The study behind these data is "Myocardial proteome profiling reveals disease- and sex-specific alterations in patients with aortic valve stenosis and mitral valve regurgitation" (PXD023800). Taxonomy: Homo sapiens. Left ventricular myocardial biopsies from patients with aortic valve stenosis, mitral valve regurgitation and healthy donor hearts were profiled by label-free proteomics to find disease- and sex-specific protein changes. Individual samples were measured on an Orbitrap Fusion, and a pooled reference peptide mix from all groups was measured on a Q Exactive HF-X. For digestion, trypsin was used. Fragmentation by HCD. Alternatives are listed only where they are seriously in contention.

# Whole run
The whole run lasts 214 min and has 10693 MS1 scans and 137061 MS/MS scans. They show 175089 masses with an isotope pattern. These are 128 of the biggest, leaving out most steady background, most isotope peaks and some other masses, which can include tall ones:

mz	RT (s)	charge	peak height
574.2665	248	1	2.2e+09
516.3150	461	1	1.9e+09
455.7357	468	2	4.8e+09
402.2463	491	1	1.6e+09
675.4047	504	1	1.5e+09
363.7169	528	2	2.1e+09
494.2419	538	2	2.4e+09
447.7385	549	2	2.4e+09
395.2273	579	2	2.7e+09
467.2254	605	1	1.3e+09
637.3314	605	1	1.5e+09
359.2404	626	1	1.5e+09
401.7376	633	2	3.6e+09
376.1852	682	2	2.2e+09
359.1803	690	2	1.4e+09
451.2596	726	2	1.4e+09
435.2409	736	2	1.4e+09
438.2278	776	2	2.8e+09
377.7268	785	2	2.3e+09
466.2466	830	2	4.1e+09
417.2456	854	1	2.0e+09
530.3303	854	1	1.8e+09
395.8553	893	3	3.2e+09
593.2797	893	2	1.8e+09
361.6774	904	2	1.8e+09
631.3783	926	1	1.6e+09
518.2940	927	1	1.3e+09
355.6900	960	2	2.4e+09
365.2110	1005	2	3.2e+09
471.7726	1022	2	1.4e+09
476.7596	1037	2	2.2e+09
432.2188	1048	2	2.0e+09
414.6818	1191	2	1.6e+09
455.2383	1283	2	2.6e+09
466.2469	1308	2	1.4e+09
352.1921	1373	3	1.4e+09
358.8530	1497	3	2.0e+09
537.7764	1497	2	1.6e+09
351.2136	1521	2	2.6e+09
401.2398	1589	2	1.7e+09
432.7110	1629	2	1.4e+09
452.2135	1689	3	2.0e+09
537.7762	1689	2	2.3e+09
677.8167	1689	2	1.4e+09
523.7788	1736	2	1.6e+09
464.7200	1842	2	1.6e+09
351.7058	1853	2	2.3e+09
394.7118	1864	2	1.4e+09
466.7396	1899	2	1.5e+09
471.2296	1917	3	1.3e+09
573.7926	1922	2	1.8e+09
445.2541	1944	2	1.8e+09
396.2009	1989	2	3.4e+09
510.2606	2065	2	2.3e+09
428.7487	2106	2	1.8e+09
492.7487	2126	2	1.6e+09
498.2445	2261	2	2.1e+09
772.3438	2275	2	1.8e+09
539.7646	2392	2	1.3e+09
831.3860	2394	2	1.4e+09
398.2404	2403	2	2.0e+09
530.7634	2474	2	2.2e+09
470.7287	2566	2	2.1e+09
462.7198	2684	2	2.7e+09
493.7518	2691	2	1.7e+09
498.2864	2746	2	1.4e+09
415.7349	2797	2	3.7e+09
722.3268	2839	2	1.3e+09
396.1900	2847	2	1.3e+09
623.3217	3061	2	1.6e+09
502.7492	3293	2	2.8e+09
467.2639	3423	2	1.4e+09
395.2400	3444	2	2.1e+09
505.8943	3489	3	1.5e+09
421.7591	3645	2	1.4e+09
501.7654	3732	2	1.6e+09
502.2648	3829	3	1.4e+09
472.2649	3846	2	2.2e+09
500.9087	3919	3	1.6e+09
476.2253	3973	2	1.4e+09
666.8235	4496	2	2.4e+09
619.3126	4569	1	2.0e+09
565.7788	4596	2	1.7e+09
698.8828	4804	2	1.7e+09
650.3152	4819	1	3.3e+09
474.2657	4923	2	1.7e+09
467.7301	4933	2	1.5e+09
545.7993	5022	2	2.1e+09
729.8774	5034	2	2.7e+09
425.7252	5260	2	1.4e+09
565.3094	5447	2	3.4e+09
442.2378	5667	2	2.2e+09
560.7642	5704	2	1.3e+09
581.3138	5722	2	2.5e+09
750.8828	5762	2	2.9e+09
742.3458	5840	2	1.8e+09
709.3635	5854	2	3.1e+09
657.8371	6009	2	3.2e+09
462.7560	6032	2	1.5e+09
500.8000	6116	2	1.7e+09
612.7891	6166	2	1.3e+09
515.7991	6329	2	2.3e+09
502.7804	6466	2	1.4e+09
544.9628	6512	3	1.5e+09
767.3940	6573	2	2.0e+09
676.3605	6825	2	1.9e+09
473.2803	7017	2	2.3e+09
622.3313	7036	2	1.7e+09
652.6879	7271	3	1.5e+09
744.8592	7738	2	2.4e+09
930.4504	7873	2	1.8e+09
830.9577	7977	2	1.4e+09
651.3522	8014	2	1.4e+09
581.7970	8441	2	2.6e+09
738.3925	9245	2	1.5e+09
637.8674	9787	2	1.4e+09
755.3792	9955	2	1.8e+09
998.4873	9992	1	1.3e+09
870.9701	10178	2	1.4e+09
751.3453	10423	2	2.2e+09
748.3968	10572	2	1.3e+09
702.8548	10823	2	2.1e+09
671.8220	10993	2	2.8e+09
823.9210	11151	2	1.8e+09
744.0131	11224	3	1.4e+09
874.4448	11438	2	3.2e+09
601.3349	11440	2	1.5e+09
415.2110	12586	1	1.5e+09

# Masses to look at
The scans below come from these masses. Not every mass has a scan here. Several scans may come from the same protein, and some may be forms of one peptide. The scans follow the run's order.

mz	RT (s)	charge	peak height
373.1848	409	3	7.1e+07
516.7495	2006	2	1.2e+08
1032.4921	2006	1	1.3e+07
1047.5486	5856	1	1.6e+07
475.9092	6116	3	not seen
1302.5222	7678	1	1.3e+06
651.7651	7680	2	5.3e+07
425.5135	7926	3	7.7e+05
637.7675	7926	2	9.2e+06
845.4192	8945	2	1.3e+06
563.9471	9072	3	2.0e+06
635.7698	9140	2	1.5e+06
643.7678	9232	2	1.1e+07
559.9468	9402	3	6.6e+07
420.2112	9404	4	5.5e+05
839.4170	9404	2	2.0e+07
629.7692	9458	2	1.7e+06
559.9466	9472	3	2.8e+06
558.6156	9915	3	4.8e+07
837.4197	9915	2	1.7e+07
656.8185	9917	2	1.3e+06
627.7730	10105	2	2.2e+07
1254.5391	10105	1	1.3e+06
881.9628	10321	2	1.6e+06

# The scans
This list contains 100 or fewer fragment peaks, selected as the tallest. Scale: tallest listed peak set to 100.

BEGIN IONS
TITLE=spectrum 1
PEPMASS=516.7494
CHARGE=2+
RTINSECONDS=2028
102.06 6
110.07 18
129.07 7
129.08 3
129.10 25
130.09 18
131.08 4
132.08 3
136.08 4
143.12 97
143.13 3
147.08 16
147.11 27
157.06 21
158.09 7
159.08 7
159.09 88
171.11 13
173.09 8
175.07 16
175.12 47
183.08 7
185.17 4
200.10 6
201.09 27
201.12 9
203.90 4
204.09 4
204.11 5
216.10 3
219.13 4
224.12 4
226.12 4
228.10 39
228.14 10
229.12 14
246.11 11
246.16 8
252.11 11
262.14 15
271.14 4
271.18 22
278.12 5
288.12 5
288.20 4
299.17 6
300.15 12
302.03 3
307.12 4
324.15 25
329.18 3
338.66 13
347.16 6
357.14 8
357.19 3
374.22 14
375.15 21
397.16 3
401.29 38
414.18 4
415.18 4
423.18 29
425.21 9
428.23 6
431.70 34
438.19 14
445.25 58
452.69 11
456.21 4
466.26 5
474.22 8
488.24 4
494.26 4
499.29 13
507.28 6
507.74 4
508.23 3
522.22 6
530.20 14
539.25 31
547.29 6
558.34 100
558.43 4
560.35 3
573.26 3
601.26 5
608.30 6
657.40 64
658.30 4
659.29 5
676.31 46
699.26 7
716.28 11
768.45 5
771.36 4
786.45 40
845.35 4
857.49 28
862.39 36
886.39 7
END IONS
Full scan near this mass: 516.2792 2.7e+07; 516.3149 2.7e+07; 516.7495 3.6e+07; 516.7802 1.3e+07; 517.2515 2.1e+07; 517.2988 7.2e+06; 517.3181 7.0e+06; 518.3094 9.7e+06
Best match: GIWHNYDK (very high)
Peak identities:
| m/z | ion |
|---|---|
| 110.07 | Imm-H |
| 129.10 | y(1)-H2O |
| 130.09 | y(1)-NH3 |
| 136.08 | Imm-Y |
| 143.12 | a(2) |
| 147.11 | y(1) |
| 159.09 | Imm-W |
| 171.11 | b(2) |
| 262.14 | y(2) |
| 338.66 | y(5)++ |
| 357.19 | b(3) |
| 423.18 | y(6)-NH3++ |
| 425.21 | y(3) |
| 431.70 | y(6)++ |
| 438.19 | WHN internal |
| 488.24 | y(7)++ |
| 494.26 | b(4) |
| 508.23 | precursor-NH3++ |
| 522.22 | y(4)-NH3 |
| 530.20 | HNYD internal |
| 539.25 | y(4) |
| 601.26 | WHNY internal |
| 608.30 | b(5) |
| 658.30 | y(5)-H2O |
| 659.29 | y(5)-NH3 |
| 676.31 | y(5) |
| 771.36 | b(6) |
| 845.35 | y(6)-NH3 |
| 862.39 | y(6) |
| 886.39 | b(7) |
Probably mixed in: SSAEVIAQAR (2+), giving b(2) 175.07, y(1) 175.12, b(3) 246.11, y(2) 246.16, y(3) 374.22, b(4) 375.15, y(4) 445.25, b(5) 474.22, y(5) 558.34, y(6) 657.40, y(7) 786.45, y(8) 857.49

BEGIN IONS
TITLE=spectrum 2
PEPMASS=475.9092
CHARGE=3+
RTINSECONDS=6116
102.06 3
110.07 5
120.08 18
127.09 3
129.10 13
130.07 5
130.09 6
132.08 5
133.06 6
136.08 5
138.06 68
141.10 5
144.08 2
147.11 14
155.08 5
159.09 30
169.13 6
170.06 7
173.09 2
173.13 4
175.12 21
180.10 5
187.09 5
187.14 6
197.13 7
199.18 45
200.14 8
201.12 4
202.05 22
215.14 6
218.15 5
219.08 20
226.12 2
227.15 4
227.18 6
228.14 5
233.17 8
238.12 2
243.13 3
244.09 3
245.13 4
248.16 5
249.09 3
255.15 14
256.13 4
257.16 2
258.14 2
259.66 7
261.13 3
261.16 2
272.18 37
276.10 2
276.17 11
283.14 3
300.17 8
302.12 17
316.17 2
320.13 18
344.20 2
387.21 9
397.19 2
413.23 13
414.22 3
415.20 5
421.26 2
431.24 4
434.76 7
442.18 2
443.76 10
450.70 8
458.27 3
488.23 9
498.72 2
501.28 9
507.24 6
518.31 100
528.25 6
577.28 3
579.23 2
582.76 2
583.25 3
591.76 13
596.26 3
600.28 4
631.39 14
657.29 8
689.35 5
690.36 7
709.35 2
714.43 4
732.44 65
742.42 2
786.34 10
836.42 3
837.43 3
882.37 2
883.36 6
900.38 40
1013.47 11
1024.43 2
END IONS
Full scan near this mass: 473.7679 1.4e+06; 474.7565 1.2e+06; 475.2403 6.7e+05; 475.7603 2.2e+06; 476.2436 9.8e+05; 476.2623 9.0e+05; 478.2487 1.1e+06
Best match: LIWINEEDHTR (very high)
Peak identities:
| m/z | ion |
|---|---|
| 102.06 | Imm-E |
| 110.07 | Imm-H |
| 159.09 | Imm-W |
| 175.12 | y(1) |
| 199.18 | a(2) |
| 227.18 | b(2) |
| 276.17 | y(2) |
| 413.23 | y(3) |
| 442.18 | y(7)-NH3++ |
| 450.70 | y(7)++ |
| 498.72 | y(8)-NH3++ |
| 507.24 | y(8)++ |
| 528.25 | y(4) |
| 591.76 | y(9)-NH3++ |
| 600.28 | y(9)++ |
| 657.29 | y(5) |
| 786.34 | y(6) |
| 882.37 | y(7)-H2O |
| 883.36 | y(7)-NH3 |
| 900.38 | y(7) |
| 1013.47 | y(8) |

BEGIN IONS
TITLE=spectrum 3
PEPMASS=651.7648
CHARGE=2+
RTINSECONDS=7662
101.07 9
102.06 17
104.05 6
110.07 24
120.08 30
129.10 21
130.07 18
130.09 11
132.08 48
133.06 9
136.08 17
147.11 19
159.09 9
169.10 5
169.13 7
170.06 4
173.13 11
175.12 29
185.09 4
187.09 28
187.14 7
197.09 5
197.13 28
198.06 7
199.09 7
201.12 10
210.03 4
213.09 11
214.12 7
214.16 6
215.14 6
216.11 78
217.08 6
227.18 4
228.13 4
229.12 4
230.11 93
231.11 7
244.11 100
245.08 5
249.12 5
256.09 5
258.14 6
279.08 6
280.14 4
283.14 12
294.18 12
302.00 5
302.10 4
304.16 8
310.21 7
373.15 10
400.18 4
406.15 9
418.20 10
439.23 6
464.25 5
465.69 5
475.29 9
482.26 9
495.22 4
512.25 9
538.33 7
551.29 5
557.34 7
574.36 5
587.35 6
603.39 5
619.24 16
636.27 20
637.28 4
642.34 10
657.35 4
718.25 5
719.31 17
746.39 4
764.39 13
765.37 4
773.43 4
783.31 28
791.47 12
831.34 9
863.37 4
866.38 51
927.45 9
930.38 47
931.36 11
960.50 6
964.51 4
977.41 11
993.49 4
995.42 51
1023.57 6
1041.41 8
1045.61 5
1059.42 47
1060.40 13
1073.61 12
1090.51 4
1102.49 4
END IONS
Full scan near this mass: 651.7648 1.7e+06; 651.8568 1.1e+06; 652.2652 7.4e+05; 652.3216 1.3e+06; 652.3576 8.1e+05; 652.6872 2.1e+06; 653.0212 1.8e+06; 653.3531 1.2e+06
Best match: GWEFM(ox)W(diox)NER (high)
Peak identities:
| m/z | ion |
|---|---|
| 102.06 | Imm-E |
| 104.05 | Imm-M |
| 120.08 | Imm-F |
| 159.09 | Imm-W |
| 175.12 | y(1) |
| 216.11 | a(2) |
| 244.11 | b(2) |
| 304.16 | y(2) |
| 373.15 | b(3) |
| 418.20 | y(3) |
| 465.69 | y(6)++ |
| 619.24 | y(4)-NH3 |
| 636.27 | y(4) |
| 719.31 | y(5)-CH4SO |
| 783.31 | y(5) |
| 866.38 | y(6)-CH4SO |
| 930.38 | y(6) |
| 995.42 | y(7)-CH4SO |
| 1041.41 | y(7)-H2O |
| 1059.42 | y(7) |

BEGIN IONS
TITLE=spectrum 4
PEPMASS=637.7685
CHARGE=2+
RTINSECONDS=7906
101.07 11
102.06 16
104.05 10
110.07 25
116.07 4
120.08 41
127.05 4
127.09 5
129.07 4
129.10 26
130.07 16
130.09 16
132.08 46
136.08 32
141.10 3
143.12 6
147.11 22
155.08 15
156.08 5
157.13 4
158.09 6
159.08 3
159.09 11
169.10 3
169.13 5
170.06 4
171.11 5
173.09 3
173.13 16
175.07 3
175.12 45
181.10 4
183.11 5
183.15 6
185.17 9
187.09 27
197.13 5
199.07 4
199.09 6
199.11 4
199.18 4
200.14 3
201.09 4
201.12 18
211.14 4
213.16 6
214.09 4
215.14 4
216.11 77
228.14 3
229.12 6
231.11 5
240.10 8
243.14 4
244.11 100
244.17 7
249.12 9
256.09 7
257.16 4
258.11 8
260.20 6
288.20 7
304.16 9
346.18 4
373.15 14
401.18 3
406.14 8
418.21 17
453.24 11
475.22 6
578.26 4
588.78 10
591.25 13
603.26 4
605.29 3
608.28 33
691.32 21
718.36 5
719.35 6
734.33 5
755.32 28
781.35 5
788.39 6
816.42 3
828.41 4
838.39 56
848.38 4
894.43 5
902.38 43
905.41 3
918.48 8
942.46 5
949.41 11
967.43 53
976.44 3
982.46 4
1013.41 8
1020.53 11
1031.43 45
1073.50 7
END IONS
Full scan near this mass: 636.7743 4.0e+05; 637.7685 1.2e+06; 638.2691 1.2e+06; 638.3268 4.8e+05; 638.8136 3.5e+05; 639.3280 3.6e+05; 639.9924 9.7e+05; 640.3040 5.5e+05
Relative to scan 3, the neutral mass is about 27.99 Da lighter. The peaks in common include that scan's b(2), b(3), y(1), y(2) and y(3). Moved by the same mass: that scan's y(4) to 608.28, y(5) to 755.32, y(6) to 902.38, y(7) to 1031.43.
Best match: GWEFM(ox)W(kyn)NER (high)
Peak identities:
| m/z | ion |
|---|---|
| 102.06 | Imm-E |
| 104.05 | Imm-M |
| 120.08 | Imm-F |
| 158.09 | y(1)-NH3 |
| 159.09 | Imm-W |
| 175.12 | y(1) |
| 216.11 | a(2) |
| 244.11 | b(2) |
| 304.16 | y(2) |
| 373.15 | b(3) |
| 401.18 | y(3)-NH3 |
| 418.21 | y(3) |
| 591.25 | y(4)-NH3 |
| 603.26 | b(5)-CH4SO |
| 608.28 | y(4) |
| 691.32 | y(5)-CH4SO |
| 755.32 | y(5) |
| 838.39 | y(6)-CH4SO |
| 902.38 | y(6) |
| 967.43 | y(7)-CH4SO |
| 1013.41 | y(7)-H2O |
| 1031.43 | y(7) |

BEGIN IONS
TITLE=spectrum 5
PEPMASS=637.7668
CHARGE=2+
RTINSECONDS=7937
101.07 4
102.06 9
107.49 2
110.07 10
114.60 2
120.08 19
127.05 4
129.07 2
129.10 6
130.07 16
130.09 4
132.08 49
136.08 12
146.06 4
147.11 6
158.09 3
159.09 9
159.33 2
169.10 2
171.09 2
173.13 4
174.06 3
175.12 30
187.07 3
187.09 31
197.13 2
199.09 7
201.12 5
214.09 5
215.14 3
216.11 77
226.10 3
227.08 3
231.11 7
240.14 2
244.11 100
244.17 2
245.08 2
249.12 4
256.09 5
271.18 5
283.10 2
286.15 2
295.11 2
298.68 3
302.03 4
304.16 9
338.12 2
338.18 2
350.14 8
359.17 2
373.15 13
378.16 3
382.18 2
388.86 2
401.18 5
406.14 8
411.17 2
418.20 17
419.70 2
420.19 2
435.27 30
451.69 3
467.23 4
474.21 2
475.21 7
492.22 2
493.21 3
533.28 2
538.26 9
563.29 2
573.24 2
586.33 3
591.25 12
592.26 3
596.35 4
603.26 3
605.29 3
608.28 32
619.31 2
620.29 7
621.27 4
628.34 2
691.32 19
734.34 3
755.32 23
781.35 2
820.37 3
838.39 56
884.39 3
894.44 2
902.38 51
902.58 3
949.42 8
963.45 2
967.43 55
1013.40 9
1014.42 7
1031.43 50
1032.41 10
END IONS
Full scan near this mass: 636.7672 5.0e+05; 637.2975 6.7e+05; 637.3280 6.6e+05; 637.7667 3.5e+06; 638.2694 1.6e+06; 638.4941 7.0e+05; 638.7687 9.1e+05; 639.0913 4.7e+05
Same precursor as scan 4. Recurring here: that scan's b(3), y(1), y(2), y(3), y(4), y(5), y(6) and y(7).
Best match: GWEFM(ox)W(kyn)NER (high)
Peak identities:
| m/z | ion |
|---|---|
| 102.06 | Imm-E |
| 120.08 | Imm-F |
| 158.09 | y(1)-NH3 |
| 159.09 | Imm-W |
| 175.12 | y(1) |
| 216.11 | a(2) |
| 226.10 | b(2)-H2O |
| 244.11 | b(2) |
| 286.15 | y(2)-H2O |
| 295.11 | FM(ox) internal |
| 304.16 | y(2) |
| 338.12 | M(ox)W(kyn) internal |
| 373.15 | b(3) |
| 378.16 | y(5)++ |
| 401.18 | y(3)-NH3 |
| 418.20 | y(3) |
| 419.70 | y(6)-CH4SO++ |
| 451.69 | y(6)++ |
| 591.25 | y(4)-NH3 |
| 603.26 | b(5)-CH4SO |
| 608.28 | y(4) |
| 691.32 | y(5)-CH4SO |
| 755.32 | y(5) |
| 838.39 | y(6)-CH4SO |
| 902.38 | y(6) |
| 967.43 | y(7)-CH4SO |
| 1031.43 | y(7) |

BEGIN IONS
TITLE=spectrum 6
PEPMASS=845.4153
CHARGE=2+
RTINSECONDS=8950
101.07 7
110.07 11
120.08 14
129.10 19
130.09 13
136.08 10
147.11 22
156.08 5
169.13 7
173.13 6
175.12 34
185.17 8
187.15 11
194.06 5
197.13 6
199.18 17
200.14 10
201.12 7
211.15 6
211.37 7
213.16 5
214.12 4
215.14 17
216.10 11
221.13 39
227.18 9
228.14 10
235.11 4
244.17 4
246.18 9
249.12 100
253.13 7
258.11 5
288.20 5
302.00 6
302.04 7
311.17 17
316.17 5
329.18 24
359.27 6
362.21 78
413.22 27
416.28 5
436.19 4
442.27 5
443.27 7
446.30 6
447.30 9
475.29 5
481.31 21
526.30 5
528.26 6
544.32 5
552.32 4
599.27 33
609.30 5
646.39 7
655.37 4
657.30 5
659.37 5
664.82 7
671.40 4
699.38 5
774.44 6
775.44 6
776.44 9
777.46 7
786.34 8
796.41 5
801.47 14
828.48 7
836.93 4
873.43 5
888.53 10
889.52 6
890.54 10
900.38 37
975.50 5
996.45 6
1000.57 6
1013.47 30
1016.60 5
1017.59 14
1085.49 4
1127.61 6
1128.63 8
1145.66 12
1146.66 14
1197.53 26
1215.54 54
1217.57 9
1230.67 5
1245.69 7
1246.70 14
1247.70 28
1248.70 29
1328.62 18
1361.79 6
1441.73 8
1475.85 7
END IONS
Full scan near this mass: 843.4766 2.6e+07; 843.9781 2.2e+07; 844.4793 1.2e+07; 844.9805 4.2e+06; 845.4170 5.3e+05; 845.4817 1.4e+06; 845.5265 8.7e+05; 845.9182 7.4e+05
Compared with scan 2, the neutral mass is about 264.11 Da heavier. Recurring here: scan 2's y(1), y(3), y(4), y(5), y(6), y(7) and y(8).
Best match: TFLIW(ox)INEEDHTR (high)
Peak identities:
| m/z | ion |
|---|---|
| 110.07 | Imm-H |
| 120.08 | Imm-F |
| 175.12 | y(1) |
| 199.18 | LI-CO internal |
| 200.14 | IN-CO internal |
| 221.13 | a(2) |
| 227.18 | LI internal |
| 228.14 | IN internal |
| 249.12 | b(2) |
| 316.17 | IW(ox) internal |
| 362.21 | b(3) |
| 413.22 | y(3) |
| 447.30 | a(4) |
| 475.29 | b(4) |
| 528.26 | y(4) |
| 599.27 | y(9)-H2O++ |
| 657.30 | y(5) |
| 659.37 | b(5)-H2O |
| 664.82 | y(10)++ |
| 786.34 | y(6) |
| 900.38 | y(7) |
| 996.45 | y(8)-NH3 |
| 1013.47 | y(8) |
| 1197.53 | y(9)-H2O |
| 1215.54 | y(9) |
| 1328.62 | y(10) |
| 1441.73 | y(11) |

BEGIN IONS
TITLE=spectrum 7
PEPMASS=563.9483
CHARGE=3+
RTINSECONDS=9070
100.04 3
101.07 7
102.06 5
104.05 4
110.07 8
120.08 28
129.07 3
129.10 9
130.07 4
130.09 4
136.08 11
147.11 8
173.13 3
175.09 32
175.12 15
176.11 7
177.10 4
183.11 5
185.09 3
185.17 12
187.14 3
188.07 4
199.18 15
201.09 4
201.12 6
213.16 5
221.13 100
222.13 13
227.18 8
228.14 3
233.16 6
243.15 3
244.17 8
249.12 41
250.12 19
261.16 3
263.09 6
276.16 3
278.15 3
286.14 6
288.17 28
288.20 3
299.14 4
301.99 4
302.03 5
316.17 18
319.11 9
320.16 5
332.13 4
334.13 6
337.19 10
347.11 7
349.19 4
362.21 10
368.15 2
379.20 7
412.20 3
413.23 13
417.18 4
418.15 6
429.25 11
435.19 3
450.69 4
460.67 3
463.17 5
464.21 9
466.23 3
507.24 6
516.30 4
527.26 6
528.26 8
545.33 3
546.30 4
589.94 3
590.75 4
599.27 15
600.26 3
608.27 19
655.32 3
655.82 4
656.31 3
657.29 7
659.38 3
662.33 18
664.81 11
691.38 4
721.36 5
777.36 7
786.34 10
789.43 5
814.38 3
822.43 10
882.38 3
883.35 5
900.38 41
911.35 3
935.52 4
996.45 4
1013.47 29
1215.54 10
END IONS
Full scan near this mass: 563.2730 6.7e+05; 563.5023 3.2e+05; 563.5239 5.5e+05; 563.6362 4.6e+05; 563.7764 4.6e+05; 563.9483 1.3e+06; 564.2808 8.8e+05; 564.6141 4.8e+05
Same neutral mass as scan 6, in a different charge state, but 2 min later. Recurring here: that scan's y(3), y(4), y(5), y(6), y(7), y(8), y(9) and y(10)++.
Best match: TFLIW(ox)INEEDHTR (high)
Peak identities:
| m/z | ion |
|---|---|
| 102.06 | Imm-E |
| 110.07 | Imm-H |
| 120.08 | Imm-F |
| 175.12 | y(1) |
| 199.18 | LI-CO internal |
| 221.13 | a(2) |
| 227.18 | LI internal |
| 228.14 | IN internal |
| 233.16 | FL-CO internal |
| 249.12 | b(2) |
| 261.16 | FL internal |
| 288.17 | IW(ox)-CO internal |
| 316.17 | IW(ox) internal |
| 362.21 | b(3) |
| 413.23 | y(3) |
| 429.25 | LIW(ox) internal |
| 450.69 | y(7)++ |
| 507.24 | y(8)++ |
| 528.26 | y(4) |
| 599.27 | y(9)-H2O++ |
| 608.27 | y(9)++ |
| 655.82 | y(10)-H2O++ |
| 656.31 | y(10)-NH3++ |
| 657.29 | y(5) |
| 664.81 | y(10)++ |
| 721.36 | y(11)++ |
| 786.34 | y(6) |
| 882.38 | y(7)-H2O |
| 883.35 | y(7)-NH3 |
| 900.38 | y(7) |
| 996.45 | y(8)-NH3 |
| 1013.47 | y(8) |
| 1215.54 | y(9) |

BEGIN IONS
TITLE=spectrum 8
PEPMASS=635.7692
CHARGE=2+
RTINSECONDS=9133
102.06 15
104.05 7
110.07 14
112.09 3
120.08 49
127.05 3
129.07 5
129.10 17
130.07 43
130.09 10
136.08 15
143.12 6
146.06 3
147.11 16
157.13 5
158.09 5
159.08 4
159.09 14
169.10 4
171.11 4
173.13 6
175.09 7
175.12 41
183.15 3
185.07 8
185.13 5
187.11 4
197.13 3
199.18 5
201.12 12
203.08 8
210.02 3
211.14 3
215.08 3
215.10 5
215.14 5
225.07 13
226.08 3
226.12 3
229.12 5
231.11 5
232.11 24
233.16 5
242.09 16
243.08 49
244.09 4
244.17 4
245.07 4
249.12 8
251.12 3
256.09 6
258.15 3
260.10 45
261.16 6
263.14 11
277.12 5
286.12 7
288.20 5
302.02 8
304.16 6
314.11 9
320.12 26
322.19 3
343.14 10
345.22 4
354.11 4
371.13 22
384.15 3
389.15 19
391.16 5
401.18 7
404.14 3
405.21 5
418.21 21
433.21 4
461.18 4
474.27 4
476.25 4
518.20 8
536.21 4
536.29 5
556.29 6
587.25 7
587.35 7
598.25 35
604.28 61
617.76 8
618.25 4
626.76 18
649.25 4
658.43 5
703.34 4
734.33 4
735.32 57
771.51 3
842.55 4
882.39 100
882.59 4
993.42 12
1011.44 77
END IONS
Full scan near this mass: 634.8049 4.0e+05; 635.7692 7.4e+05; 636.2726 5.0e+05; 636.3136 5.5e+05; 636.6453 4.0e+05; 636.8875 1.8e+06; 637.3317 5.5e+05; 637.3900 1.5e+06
Compared with scan 5, this peptide measures about 4.00 Da lighter. The peaks in common include scan 5's y(1), y(2) and y(3). Moved by the same mass: scan 5's y(4) to 604.28.
Best match: GW(ox)EFMWNER (moderate)
Peak identities:
| m/z | ion |
|---|---|
| 102.06 | Imm-E |
| 104.05 | Imm-M |
| 112.09 | Imm-R-NH3 |
| 120.08 | Imm-F |
| 158.09 | y(1)-NH3 |
| 159.09 | Imm-W |
| 175.12 | y(1) |
| 232.11 | a(2) |
| 242.09 | b(2)-H2O |
| 249.12 | EF-CO internal |
| 260.10 | b(2) |
| 277.12 | EF internal |
| 304.16 | y(2) |
| 371.13 | b(3)-H2O |
| 389.15 | b(3) |
| 401.18 | y(3)-NH3 |
| 418.21 | y(3) |
| 518.20 | b(4)-H2O |
| 536.21 | b(4) |
| 587.25 | y(4)-NH3 |
| 598.25 | y(8)-H2O++ |
| 604.28 | y(4) |
| 626.76 | precursor-H2O++ |
| 649.25 | b(5)-H2O |
| 735.32 | y(5) |
| 882.39 | y(6) |
| 993.42 | y(7)-H2O |
| 1011.44 | y(7) |

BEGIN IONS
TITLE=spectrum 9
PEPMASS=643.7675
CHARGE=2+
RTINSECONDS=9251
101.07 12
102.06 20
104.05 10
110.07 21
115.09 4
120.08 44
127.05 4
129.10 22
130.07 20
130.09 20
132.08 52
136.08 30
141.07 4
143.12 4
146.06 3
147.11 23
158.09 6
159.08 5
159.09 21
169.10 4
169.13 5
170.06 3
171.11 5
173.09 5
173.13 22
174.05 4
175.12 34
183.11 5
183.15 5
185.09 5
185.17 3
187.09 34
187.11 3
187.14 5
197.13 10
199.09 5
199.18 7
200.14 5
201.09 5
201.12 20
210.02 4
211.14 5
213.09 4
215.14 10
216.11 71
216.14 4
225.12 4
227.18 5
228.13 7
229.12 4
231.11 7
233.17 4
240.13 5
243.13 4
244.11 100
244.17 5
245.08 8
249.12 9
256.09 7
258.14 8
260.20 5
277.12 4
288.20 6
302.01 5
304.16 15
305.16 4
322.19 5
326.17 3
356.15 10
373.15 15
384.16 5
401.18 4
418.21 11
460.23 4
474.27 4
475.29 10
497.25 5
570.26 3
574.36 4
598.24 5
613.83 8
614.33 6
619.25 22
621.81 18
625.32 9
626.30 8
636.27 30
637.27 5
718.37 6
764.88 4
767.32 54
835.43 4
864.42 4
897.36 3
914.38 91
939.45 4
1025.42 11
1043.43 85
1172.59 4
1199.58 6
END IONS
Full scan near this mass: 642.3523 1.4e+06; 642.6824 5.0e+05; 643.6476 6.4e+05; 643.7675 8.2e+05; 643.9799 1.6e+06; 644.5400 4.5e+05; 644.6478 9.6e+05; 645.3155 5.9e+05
Relative to scan 3, this peptide measures about 15.99 Da lighter. Recurring here: scan 3's b(2), b(3), y(1), y(2), y(3) and y(4). Moved by the same mass: scan 3's y(5) to 767.32, y(6) to 914.38, y(7) to 1043.43.
Best match: GWEFMW(diox)NER (high)
Peak identities:
| m/z | ion |
|---|---|
| 102.06 | Imm-E |
| 104.05 | Imm-M |
| 120.08 | Imm-F |
| 158.09 | y(1)-NH3 |
| 159.09 | Imm-W |
| 175.12 | y(1) |
| 216.11 | a(2) |
| 244.11 | b(2) |
| 249.12 | EF-CO internal |
| 277.12 | EF internal |
| 304.16 | y(2) |
| 373.15 | b(3) |
| 384.16 | y(5)++ |
| 401.18 | y(3)-NH3 |
| 418.21 | y(3) |
| 619.25 | y(4)-NH3 |
| 636.27 | y(4) |
| 767.32 | y(5) |
| 897.36 | y(6)-NH3 |
| 914.38 | y(6) |
| 1025.42 | y(7)-H2O |
| 1043.43 | y(7) |

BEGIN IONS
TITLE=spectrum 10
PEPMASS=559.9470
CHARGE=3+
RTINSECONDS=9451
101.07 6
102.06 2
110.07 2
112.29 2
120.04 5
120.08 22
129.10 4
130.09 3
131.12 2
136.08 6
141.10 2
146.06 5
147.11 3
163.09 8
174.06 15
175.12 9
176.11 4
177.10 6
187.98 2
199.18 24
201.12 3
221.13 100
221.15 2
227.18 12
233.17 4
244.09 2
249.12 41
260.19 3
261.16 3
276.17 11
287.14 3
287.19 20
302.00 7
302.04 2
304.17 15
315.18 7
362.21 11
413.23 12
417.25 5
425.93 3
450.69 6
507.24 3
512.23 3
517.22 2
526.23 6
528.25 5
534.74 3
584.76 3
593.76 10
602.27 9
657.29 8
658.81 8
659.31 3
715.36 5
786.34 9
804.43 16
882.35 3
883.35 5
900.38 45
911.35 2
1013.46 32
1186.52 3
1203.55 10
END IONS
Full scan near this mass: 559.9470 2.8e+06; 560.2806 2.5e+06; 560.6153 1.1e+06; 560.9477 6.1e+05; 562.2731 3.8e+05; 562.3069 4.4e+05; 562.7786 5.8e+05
Relative to scan 6, the neutral mass is about 12.00 Da lighter. Recurring here: scan 6's b(3), y(1), y(3), y(4), y(5), y(6), y(7) and y(8). Moved by the same mass, divided by the ion's charge: scan 6's y(10)++ to 658.81.
Best match: TFLIW(kyn)INEEDHTR (high)
Peak identities:
| m/z | ion |
|---|---|
| 102.06 | Imm-E |
| 110.07 | Imm-H |
| 120.08 | Imm-F |
| 175.12 | y(1) |
| 199.18 | LI-CO internal |
| 221.13 | a(2) |
| 227.18 | LI internal |
| 233.17 | FL-CO internal |
| 244.09 | NE internal |
| 249.12 | b(2) |
| 261.16 | FL internal |
| 276.17 | y(2) |
| 304.17 | IW(kyn) internal |
| 362.21 | b(3) |
| 413.23 | y(3) |
| 417.25 | LIW(kyn) internal |
| 450.69 | y(7)++ |
| 507.24 | y(8)++ |
| 528.25 | y(4) |
| 593.76 | y(9)-NH3++ |
| 602.27 | y(9)++ |
| 657.29 | y(5) |
| 658.81 | y(10)++ |
| 715.36 | y(11)++ |
| 786.34 | y(6) |
| 883.35 | y(7)-NH3 |
| 900.38 | y(7) |
| 1013.46 | y(8) |

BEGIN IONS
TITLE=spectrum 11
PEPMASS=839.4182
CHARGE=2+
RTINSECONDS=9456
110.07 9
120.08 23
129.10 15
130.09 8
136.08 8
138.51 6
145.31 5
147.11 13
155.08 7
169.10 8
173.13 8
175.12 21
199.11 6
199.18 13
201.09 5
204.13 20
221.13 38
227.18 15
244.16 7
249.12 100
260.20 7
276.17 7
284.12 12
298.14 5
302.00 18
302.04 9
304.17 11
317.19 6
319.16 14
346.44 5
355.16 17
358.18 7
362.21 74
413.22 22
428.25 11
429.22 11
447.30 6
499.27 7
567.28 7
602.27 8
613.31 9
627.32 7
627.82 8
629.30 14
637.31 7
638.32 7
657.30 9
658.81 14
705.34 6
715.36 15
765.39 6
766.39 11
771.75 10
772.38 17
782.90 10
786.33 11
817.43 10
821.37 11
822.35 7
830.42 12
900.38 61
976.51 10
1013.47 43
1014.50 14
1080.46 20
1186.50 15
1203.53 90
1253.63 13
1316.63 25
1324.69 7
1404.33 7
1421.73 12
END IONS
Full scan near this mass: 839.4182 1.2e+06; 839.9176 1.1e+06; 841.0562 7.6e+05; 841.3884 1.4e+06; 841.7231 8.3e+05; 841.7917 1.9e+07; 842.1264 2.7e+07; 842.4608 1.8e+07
The same neutral mass as scan 10, at another charge and at about the same time. Recurring here: scan 10's y(3), y(5), y(6), y(7), y(8), y(9)++, y(10)++ and y(11)++.
Best match: TFLIW(kyn)INEEDHTR (high)
Peak identities:
| m/z | ion |
|---|---|
| 110.07 | Imm-H |
| 120.08 | Imm-F |
| 175.12 | y(1) |
| 199.18 | LI-CO internal |
| 221.13 | a(2) |
| 227.18 | LI internal |
| 249.12 | b(2) |
| 276.17 | y(2) |
| 304.17 | IW(kyn) internal |
| 362.21 | b(3) |
| 413.22 | y(3) |
| 602.27 | y(9)++ |
| 657.30 | y(5) |
| 658.81 | y(10)++ |
| 715.36 | y(11)++ |
| 786.33 | y(6) |
| 830.42 | precursor-H2O++ |
| 900.38 | y(7) |
| 1013.47 | y(8) |
| 1186.50 | y(9)-NH3 |
| 1203.53 | y(9) |
| 1316.63 | y(10) |

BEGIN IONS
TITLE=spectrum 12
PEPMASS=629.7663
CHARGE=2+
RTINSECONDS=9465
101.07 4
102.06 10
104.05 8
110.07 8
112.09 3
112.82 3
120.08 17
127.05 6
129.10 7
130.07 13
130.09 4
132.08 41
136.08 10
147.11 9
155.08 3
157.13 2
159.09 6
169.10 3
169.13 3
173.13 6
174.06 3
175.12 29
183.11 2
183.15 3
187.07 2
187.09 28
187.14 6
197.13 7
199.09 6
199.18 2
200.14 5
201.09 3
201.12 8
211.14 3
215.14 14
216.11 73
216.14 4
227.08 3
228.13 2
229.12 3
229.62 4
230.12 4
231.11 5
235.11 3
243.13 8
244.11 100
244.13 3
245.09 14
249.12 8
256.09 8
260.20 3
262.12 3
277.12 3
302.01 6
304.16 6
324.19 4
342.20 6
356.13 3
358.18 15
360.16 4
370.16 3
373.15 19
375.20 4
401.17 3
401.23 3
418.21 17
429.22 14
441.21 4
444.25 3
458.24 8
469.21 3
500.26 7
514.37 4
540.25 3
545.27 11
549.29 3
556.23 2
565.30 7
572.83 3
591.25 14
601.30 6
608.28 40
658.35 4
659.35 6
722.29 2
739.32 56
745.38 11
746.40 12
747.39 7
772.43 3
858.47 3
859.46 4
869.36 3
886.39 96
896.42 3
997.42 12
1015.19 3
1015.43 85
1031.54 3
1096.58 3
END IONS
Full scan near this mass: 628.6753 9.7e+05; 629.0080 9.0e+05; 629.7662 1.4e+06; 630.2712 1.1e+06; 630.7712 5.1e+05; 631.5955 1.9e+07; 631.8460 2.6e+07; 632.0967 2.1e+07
Relative to scan 5, this peptide measures about 16.00 Da lighter. The peaks in common include that scan's b(2), b(3), y(1), y(2), y(3) and y(4). Shifted by that mass, divided by the ion's charge: that scan's y(5) to 739.32, y(5)++ to 370.16, y(6) to 886.39, y(7) to 1015.43.
Best match: GWEFMW(kyn)NER (high)
Peak identities:
| m/z | ion |
|---|---|
| 102.06 | Imm-E |
| 104.05 | Imm-M |
| 112.09 | Imm-R-NH3 |
| 120.08 | Imm-F |
| 159.09 | Imm-W |
| 175.12 | y(1) |
| 216.11 | a(2) |
| 244.11 | b(2) |
| 249.12 | EF-CO internal |
| 277.12 | EF internal |
| 304.16 | y(2) |
| 370.16 | y(5)++ |
| 373.15 | b(3) |
| 401.17 | y(3)-NH3 |
| 418.21 | y(3) |
| 591.25 | y(4)-NH3 |
| 608.28 | y(4) |
| 722.29 | y(5)-NH3 |
| 739.32 | y(5) |
| 869.36 | y(6)-NH3 |
| 886.39 | y(6) |
| 997.42 | y(7)-H2O |
| 1015.43 | y(7) |

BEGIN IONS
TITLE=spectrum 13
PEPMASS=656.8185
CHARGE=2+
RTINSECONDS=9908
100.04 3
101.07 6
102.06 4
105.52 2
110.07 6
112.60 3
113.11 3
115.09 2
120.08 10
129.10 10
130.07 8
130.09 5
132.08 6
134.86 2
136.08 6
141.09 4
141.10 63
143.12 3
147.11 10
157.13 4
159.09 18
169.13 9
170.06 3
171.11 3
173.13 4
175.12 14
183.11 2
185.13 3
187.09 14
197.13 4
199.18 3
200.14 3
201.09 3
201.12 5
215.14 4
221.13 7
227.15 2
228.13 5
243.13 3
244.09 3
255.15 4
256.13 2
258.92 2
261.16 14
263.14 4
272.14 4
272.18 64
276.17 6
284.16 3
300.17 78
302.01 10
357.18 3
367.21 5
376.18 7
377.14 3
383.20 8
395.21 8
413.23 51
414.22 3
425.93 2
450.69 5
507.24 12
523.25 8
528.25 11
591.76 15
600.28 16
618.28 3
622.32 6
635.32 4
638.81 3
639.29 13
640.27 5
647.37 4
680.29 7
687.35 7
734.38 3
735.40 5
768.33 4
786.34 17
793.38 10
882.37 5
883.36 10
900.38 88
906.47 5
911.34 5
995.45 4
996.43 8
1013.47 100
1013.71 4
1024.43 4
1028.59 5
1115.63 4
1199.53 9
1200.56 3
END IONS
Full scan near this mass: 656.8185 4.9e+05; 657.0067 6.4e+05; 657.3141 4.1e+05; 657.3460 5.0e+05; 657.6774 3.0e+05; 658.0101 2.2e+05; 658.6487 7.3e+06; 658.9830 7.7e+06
Relative to scan 2, the neutral mass is about 113.08 Da lighter. The peaks in common include scan 2's y(3), y(4), y(6), y(7), y(7)++, y(8), y(8)++ and y(9)++.
Best match: IWINEEDHTR (very high)
Peak identities:
| m/z | ion |
|---|---|
| 102.06 | Imm-E |
| 110.07 | Imm-H |
| 159.09 | Imm-W |
| 175.12 | y(1) |
| 200.14 | IN-CO internal |
| 228.13 | IN internal |
| 244.09 | NE internal |
| 272.18 | a(2) |
| 276.17 | y(2) |
| 300.17 | b(2) |
| 357.18 | INE internal |
| 413.23 | y(3) |
| 450.69 | y(7)++ |
| 507.24 | y(8)++ |
| 528.25 | y(4) |
| 591.76 | y(9)-NH3++ |
| 600.28 | y(9)++ |
| 639.29 | y(5)-H2O |
| 640.27 | y(5)-NH3 |
| 768.33 | y(6)-H2O |
| 786.34 | y(6) |
| 882.37 | y(7)-H2O |
| 883.36 | y(7)-NH3 |
| 900.38 | y(7) |
| 995.45 | y(8)-H2O |
| 996.43 | y(8)-NH3 |
| 1013.47 | y(8) |

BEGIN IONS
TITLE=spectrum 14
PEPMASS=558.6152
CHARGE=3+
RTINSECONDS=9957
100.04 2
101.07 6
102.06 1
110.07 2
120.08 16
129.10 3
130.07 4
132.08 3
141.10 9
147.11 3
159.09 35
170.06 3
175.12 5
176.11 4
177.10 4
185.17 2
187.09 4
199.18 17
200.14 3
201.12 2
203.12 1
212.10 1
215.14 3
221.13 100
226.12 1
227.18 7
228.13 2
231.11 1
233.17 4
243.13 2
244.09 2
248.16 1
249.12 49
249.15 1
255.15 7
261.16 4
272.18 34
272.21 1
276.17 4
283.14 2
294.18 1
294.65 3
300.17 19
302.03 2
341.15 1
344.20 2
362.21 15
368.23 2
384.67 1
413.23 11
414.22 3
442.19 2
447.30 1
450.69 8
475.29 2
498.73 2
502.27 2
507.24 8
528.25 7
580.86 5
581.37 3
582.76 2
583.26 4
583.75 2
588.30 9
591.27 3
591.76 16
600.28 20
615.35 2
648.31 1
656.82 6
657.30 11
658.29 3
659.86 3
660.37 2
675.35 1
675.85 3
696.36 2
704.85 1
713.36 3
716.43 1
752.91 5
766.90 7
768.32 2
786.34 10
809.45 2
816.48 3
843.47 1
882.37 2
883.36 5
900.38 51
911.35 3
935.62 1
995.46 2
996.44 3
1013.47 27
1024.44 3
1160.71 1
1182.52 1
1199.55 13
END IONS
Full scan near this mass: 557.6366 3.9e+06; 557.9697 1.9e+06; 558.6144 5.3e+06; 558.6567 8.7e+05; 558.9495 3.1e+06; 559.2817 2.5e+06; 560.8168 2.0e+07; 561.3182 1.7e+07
Relative to scan 10, this peptide measures about 4.00 Da lighter. Recurring here: that scan's y(3), y(4), y(5), y(6), y(7), y(7)++, y(8) and y(8)++. Moved by the same mass, divided by the ion's charge: that scan's y(9)++ to 600.28, y(10)++ to 656.82, y(11)++ to 713.36.
Best match: TFLIWINEEDHTR (very high)
Peak identities:
| m/z | ion |
|---|---|
| 102.06 | Imm-E |
| 110.07 | Imm-H |
| 120.08 | Imm-F |
| 159.09 | Imm-W |
| 175.12 | y(1) |
| 199.18 | LI-CO internal |
| 221.13 | a(2) |
| 227.18 | LI internal |
| 228.13 | IN internal |
| 231.11 | b(2)-H2O |
| 233.17 | FL-CO internal |
| 244.09 | NE internal |
| 249.12 | b(2) |
| 261.16 | FL internal |
| 272.18 | IW-CO internal |
| 276.17 | y(2) |
| 300.17 | IW internal |
| 344.20 | b(3)-H2O |
| 362.21 | b(3) |
| 384.67 | y(6)-H2O++ |
| 413.23 | y(3) |
| 442.19 | y(7)-NH3++ |
| 447.30 | a(4) |
| 450.69 | y(7)++ |
| 475.29 | b(4) |
| 498.73 | y(8)-NH3++ |
| 507.24 | y(8)++ |
| 528.25 | y(4) |
| 591.27 | y(9)-H2O++ |
| 591.76 | y(9)-NH3++ |
| 600.28 | y(9)++ |
| 656.82 | y(10)++ |
| 657.30 | y(5) |
| 704.85 | y(11)-NH3++ |
| 713.36 | y(11)++ |
| 768.32 | y(6)-H2O |
| 786.34 | y(6) |
| 882.37 | y(7)-H2O |
| 883.36 | y(7)-NH3 |
| 900.38 | y(7) |
| 995.46 | y(8)-H2O |
| 996.44 | y(8)-NH3 |
| 1013.47 | y(8) |
| 1182.52 | y(9)-NH3 |
| 1199.55 | y(9) |

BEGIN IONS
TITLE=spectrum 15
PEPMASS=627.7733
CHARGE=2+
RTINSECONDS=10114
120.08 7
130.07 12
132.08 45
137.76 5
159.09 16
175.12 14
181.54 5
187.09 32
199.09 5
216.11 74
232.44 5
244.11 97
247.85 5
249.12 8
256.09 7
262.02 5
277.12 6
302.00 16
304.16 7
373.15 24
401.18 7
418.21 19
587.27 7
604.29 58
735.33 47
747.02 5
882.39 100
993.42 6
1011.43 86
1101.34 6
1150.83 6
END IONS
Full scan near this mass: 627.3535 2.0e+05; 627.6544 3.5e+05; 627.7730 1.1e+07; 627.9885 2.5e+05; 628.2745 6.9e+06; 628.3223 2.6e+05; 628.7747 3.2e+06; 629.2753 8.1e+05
Compared with scan 12, this peptide measures about 3.99 Da lighter. The peaks in common include that scan's b(2), b(3), y(1), y(2) and y(3). Moved by the same mass: that scan's y(4) to 604.29, y(5) to 735.33, y(6) to 882.39, y(7) to 1011.43.
Best match: GWEFMWNER (very high)
Peak identities:
| m/z | ion |
|---|---|
| 120.08 | Imm-F |
| 159.09 | Imm-W |
| 175.12 | y(1) |
| 216.11 | a(2) |
| 244.11 | b(2) |
| 249.12 | EF-CO internal |
| 277.12 | EF internal |
| 304.16 | y(2) |
| 373.15 | b(3) |
| 401.18 | y(3)-NH3 |
| 418.21 | y(3) |
| 604.29 | y(4) |
| 735.33 | y(5) |
| 882.39 | y(6) |
| 993.42 | y(7)-H2O |
| 1011.43 | y(7) |

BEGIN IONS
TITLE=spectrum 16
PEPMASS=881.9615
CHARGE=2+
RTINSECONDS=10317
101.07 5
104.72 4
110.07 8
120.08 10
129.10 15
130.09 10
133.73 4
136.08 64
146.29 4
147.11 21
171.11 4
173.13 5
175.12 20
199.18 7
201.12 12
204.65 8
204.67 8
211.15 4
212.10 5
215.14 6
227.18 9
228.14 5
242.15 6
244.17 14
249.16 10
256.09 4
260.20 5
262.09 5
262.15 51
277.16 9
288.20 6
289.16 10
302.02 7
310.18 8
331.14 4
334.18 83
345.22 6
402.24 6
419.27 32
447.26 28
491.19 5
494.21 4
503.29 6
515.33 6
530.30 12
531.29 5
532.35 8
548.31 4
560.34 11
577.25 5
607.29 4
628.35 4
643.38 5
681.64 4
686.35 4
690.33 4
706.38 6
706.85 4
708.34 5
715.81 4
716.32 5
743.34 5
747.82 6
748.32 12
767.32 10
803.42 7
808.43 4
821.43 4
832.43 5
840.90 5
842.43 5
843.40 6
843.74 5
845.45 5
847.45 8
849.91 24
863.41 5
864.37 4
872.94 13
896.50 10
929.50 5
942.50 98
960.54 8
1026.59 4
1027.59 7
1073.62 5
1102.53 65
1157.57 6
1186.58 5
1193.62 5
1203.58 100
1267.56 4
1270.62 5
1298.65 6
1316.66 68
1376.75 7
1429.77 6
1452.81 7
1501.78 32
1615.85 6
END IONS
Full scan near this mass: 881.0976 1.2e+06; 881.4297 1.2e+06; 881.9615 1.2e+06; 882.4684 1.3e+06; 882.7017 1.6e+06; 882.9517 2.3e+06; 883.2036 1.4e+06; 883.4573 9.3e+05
Best match: LGYILTC(cam)PS(fo)NLGTGLR (low); LGYILTC(cam)PSNLGT(fo)GLR (very low)
Peak identities (best match):
| m/z | ion |
|---|---|
| 136.08 | Imm-Y |
| 171.11 | b(2) |
| 175.12 | y(1) |
| 199.18 | IL-CO internal |
| 215.14 | LT internal |
| 227.18 | IL internal |
| 228.14 | NL internal |
| 249.16 | YI-CO internal |
| 262.09 | TC(cam) internal |
| 277.16 | YI internal |
| 288.20 | y(2) |
| 334.18 | b(3) |
| 419.27 | a(4) |
| 447.26 | b(4) |
| 503.29 | y(5) |
| 532.35 | a(5) |
| 560.34 | b(5) |
| 643.38 | b(6)-H2O |
| 803.42 | b(7)-H2O |
| 821.43 | b(7) |
| 845.45 | y(8) |
| 942.50 | y(9) |
| 1102.53 | y(10) |
| 1203.58 | y(11) |
| 1298.65 | y(12)-H2O |
| 1316.66 | y(12) |

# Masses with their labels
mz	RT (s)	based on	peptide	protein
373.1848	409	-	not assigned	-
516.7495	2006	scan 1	GIWHNYDK	CKMT2
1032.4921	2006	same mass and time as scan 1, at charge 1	GIWHNYDK	CKMT2
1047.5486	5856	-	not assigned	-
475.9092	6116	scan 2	LIWINEEDHTR	CKMT2
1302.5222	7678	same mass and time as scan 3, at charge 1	GWEFM(ox)W(diox)NER	CKMT2 (or a close relative)
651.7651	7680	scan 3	GWEFM(ox)W(diox)NER	CKMT2 (or a close relative)
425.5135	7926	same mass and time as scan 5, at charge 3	GWEFM(ox)W(kyn)NER	CKMT2 (or a close relative)
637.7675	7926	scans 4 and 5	GWEFM(ox)W(kyn)NER	CKMT2 (or a close relative)
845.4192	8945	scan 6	TFLIW(ox)INEEDHTR	CKMT2
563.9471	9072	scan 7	TFLIW(ox)INEEDHTR	CKMT2
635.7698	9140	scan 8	GW(ox)EFMWNER (uncertain)	CKMT2 (or a close relative), if the peptide is right
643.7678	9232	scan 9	GWEFMW(diox)NER	CKMT2 (or a close relative)
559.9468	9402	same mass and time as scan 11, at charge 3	TFLIW(kyn)INEEDHTR	CKMT2
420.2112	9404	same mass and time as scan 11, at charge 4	TFLIW(kyn)INEEDHTR	CKMT2
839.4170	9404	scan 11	TFLIW(kyn)INEEDHTR	CKMT2
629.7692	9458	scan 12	GWEFMW(kyn)NER	CKMT2 (or a close relative)
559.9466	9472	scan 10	TFLIW(kyn)INEEDHTR	CKMT2
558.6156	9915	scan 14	TFLIWINEEDHTR	CKMT2
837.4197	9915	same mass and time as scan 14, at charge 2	TFLIWINEEDHTR	CKMT2
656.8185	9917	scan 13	IWINEEDHTR	CKMT2
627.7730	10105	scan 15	GWEFMWNER	CKMT2 (or a close relative)
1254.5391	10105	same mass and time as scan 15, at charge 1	GWEFMWNER	CKMT2 (or a close relative)
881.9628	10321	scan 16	LGYILTC(cam)PS(fo)NLGTGLR (site uncertain)	CKMT2 (or a close relative)

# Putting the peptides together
- Scans 1, 2, 3, 4, 5, 6, 7, 9, 10, 11, 12, 13, 14, 15 and 16: 6 peptides of Creatine kinase S-type, mitochondrial (CKMT2, P17540). These scans cover residues 250-270 and 302-326 of its 419 residues. 2 of the peptides could also come from a close relative. Scan 8 may belong here too.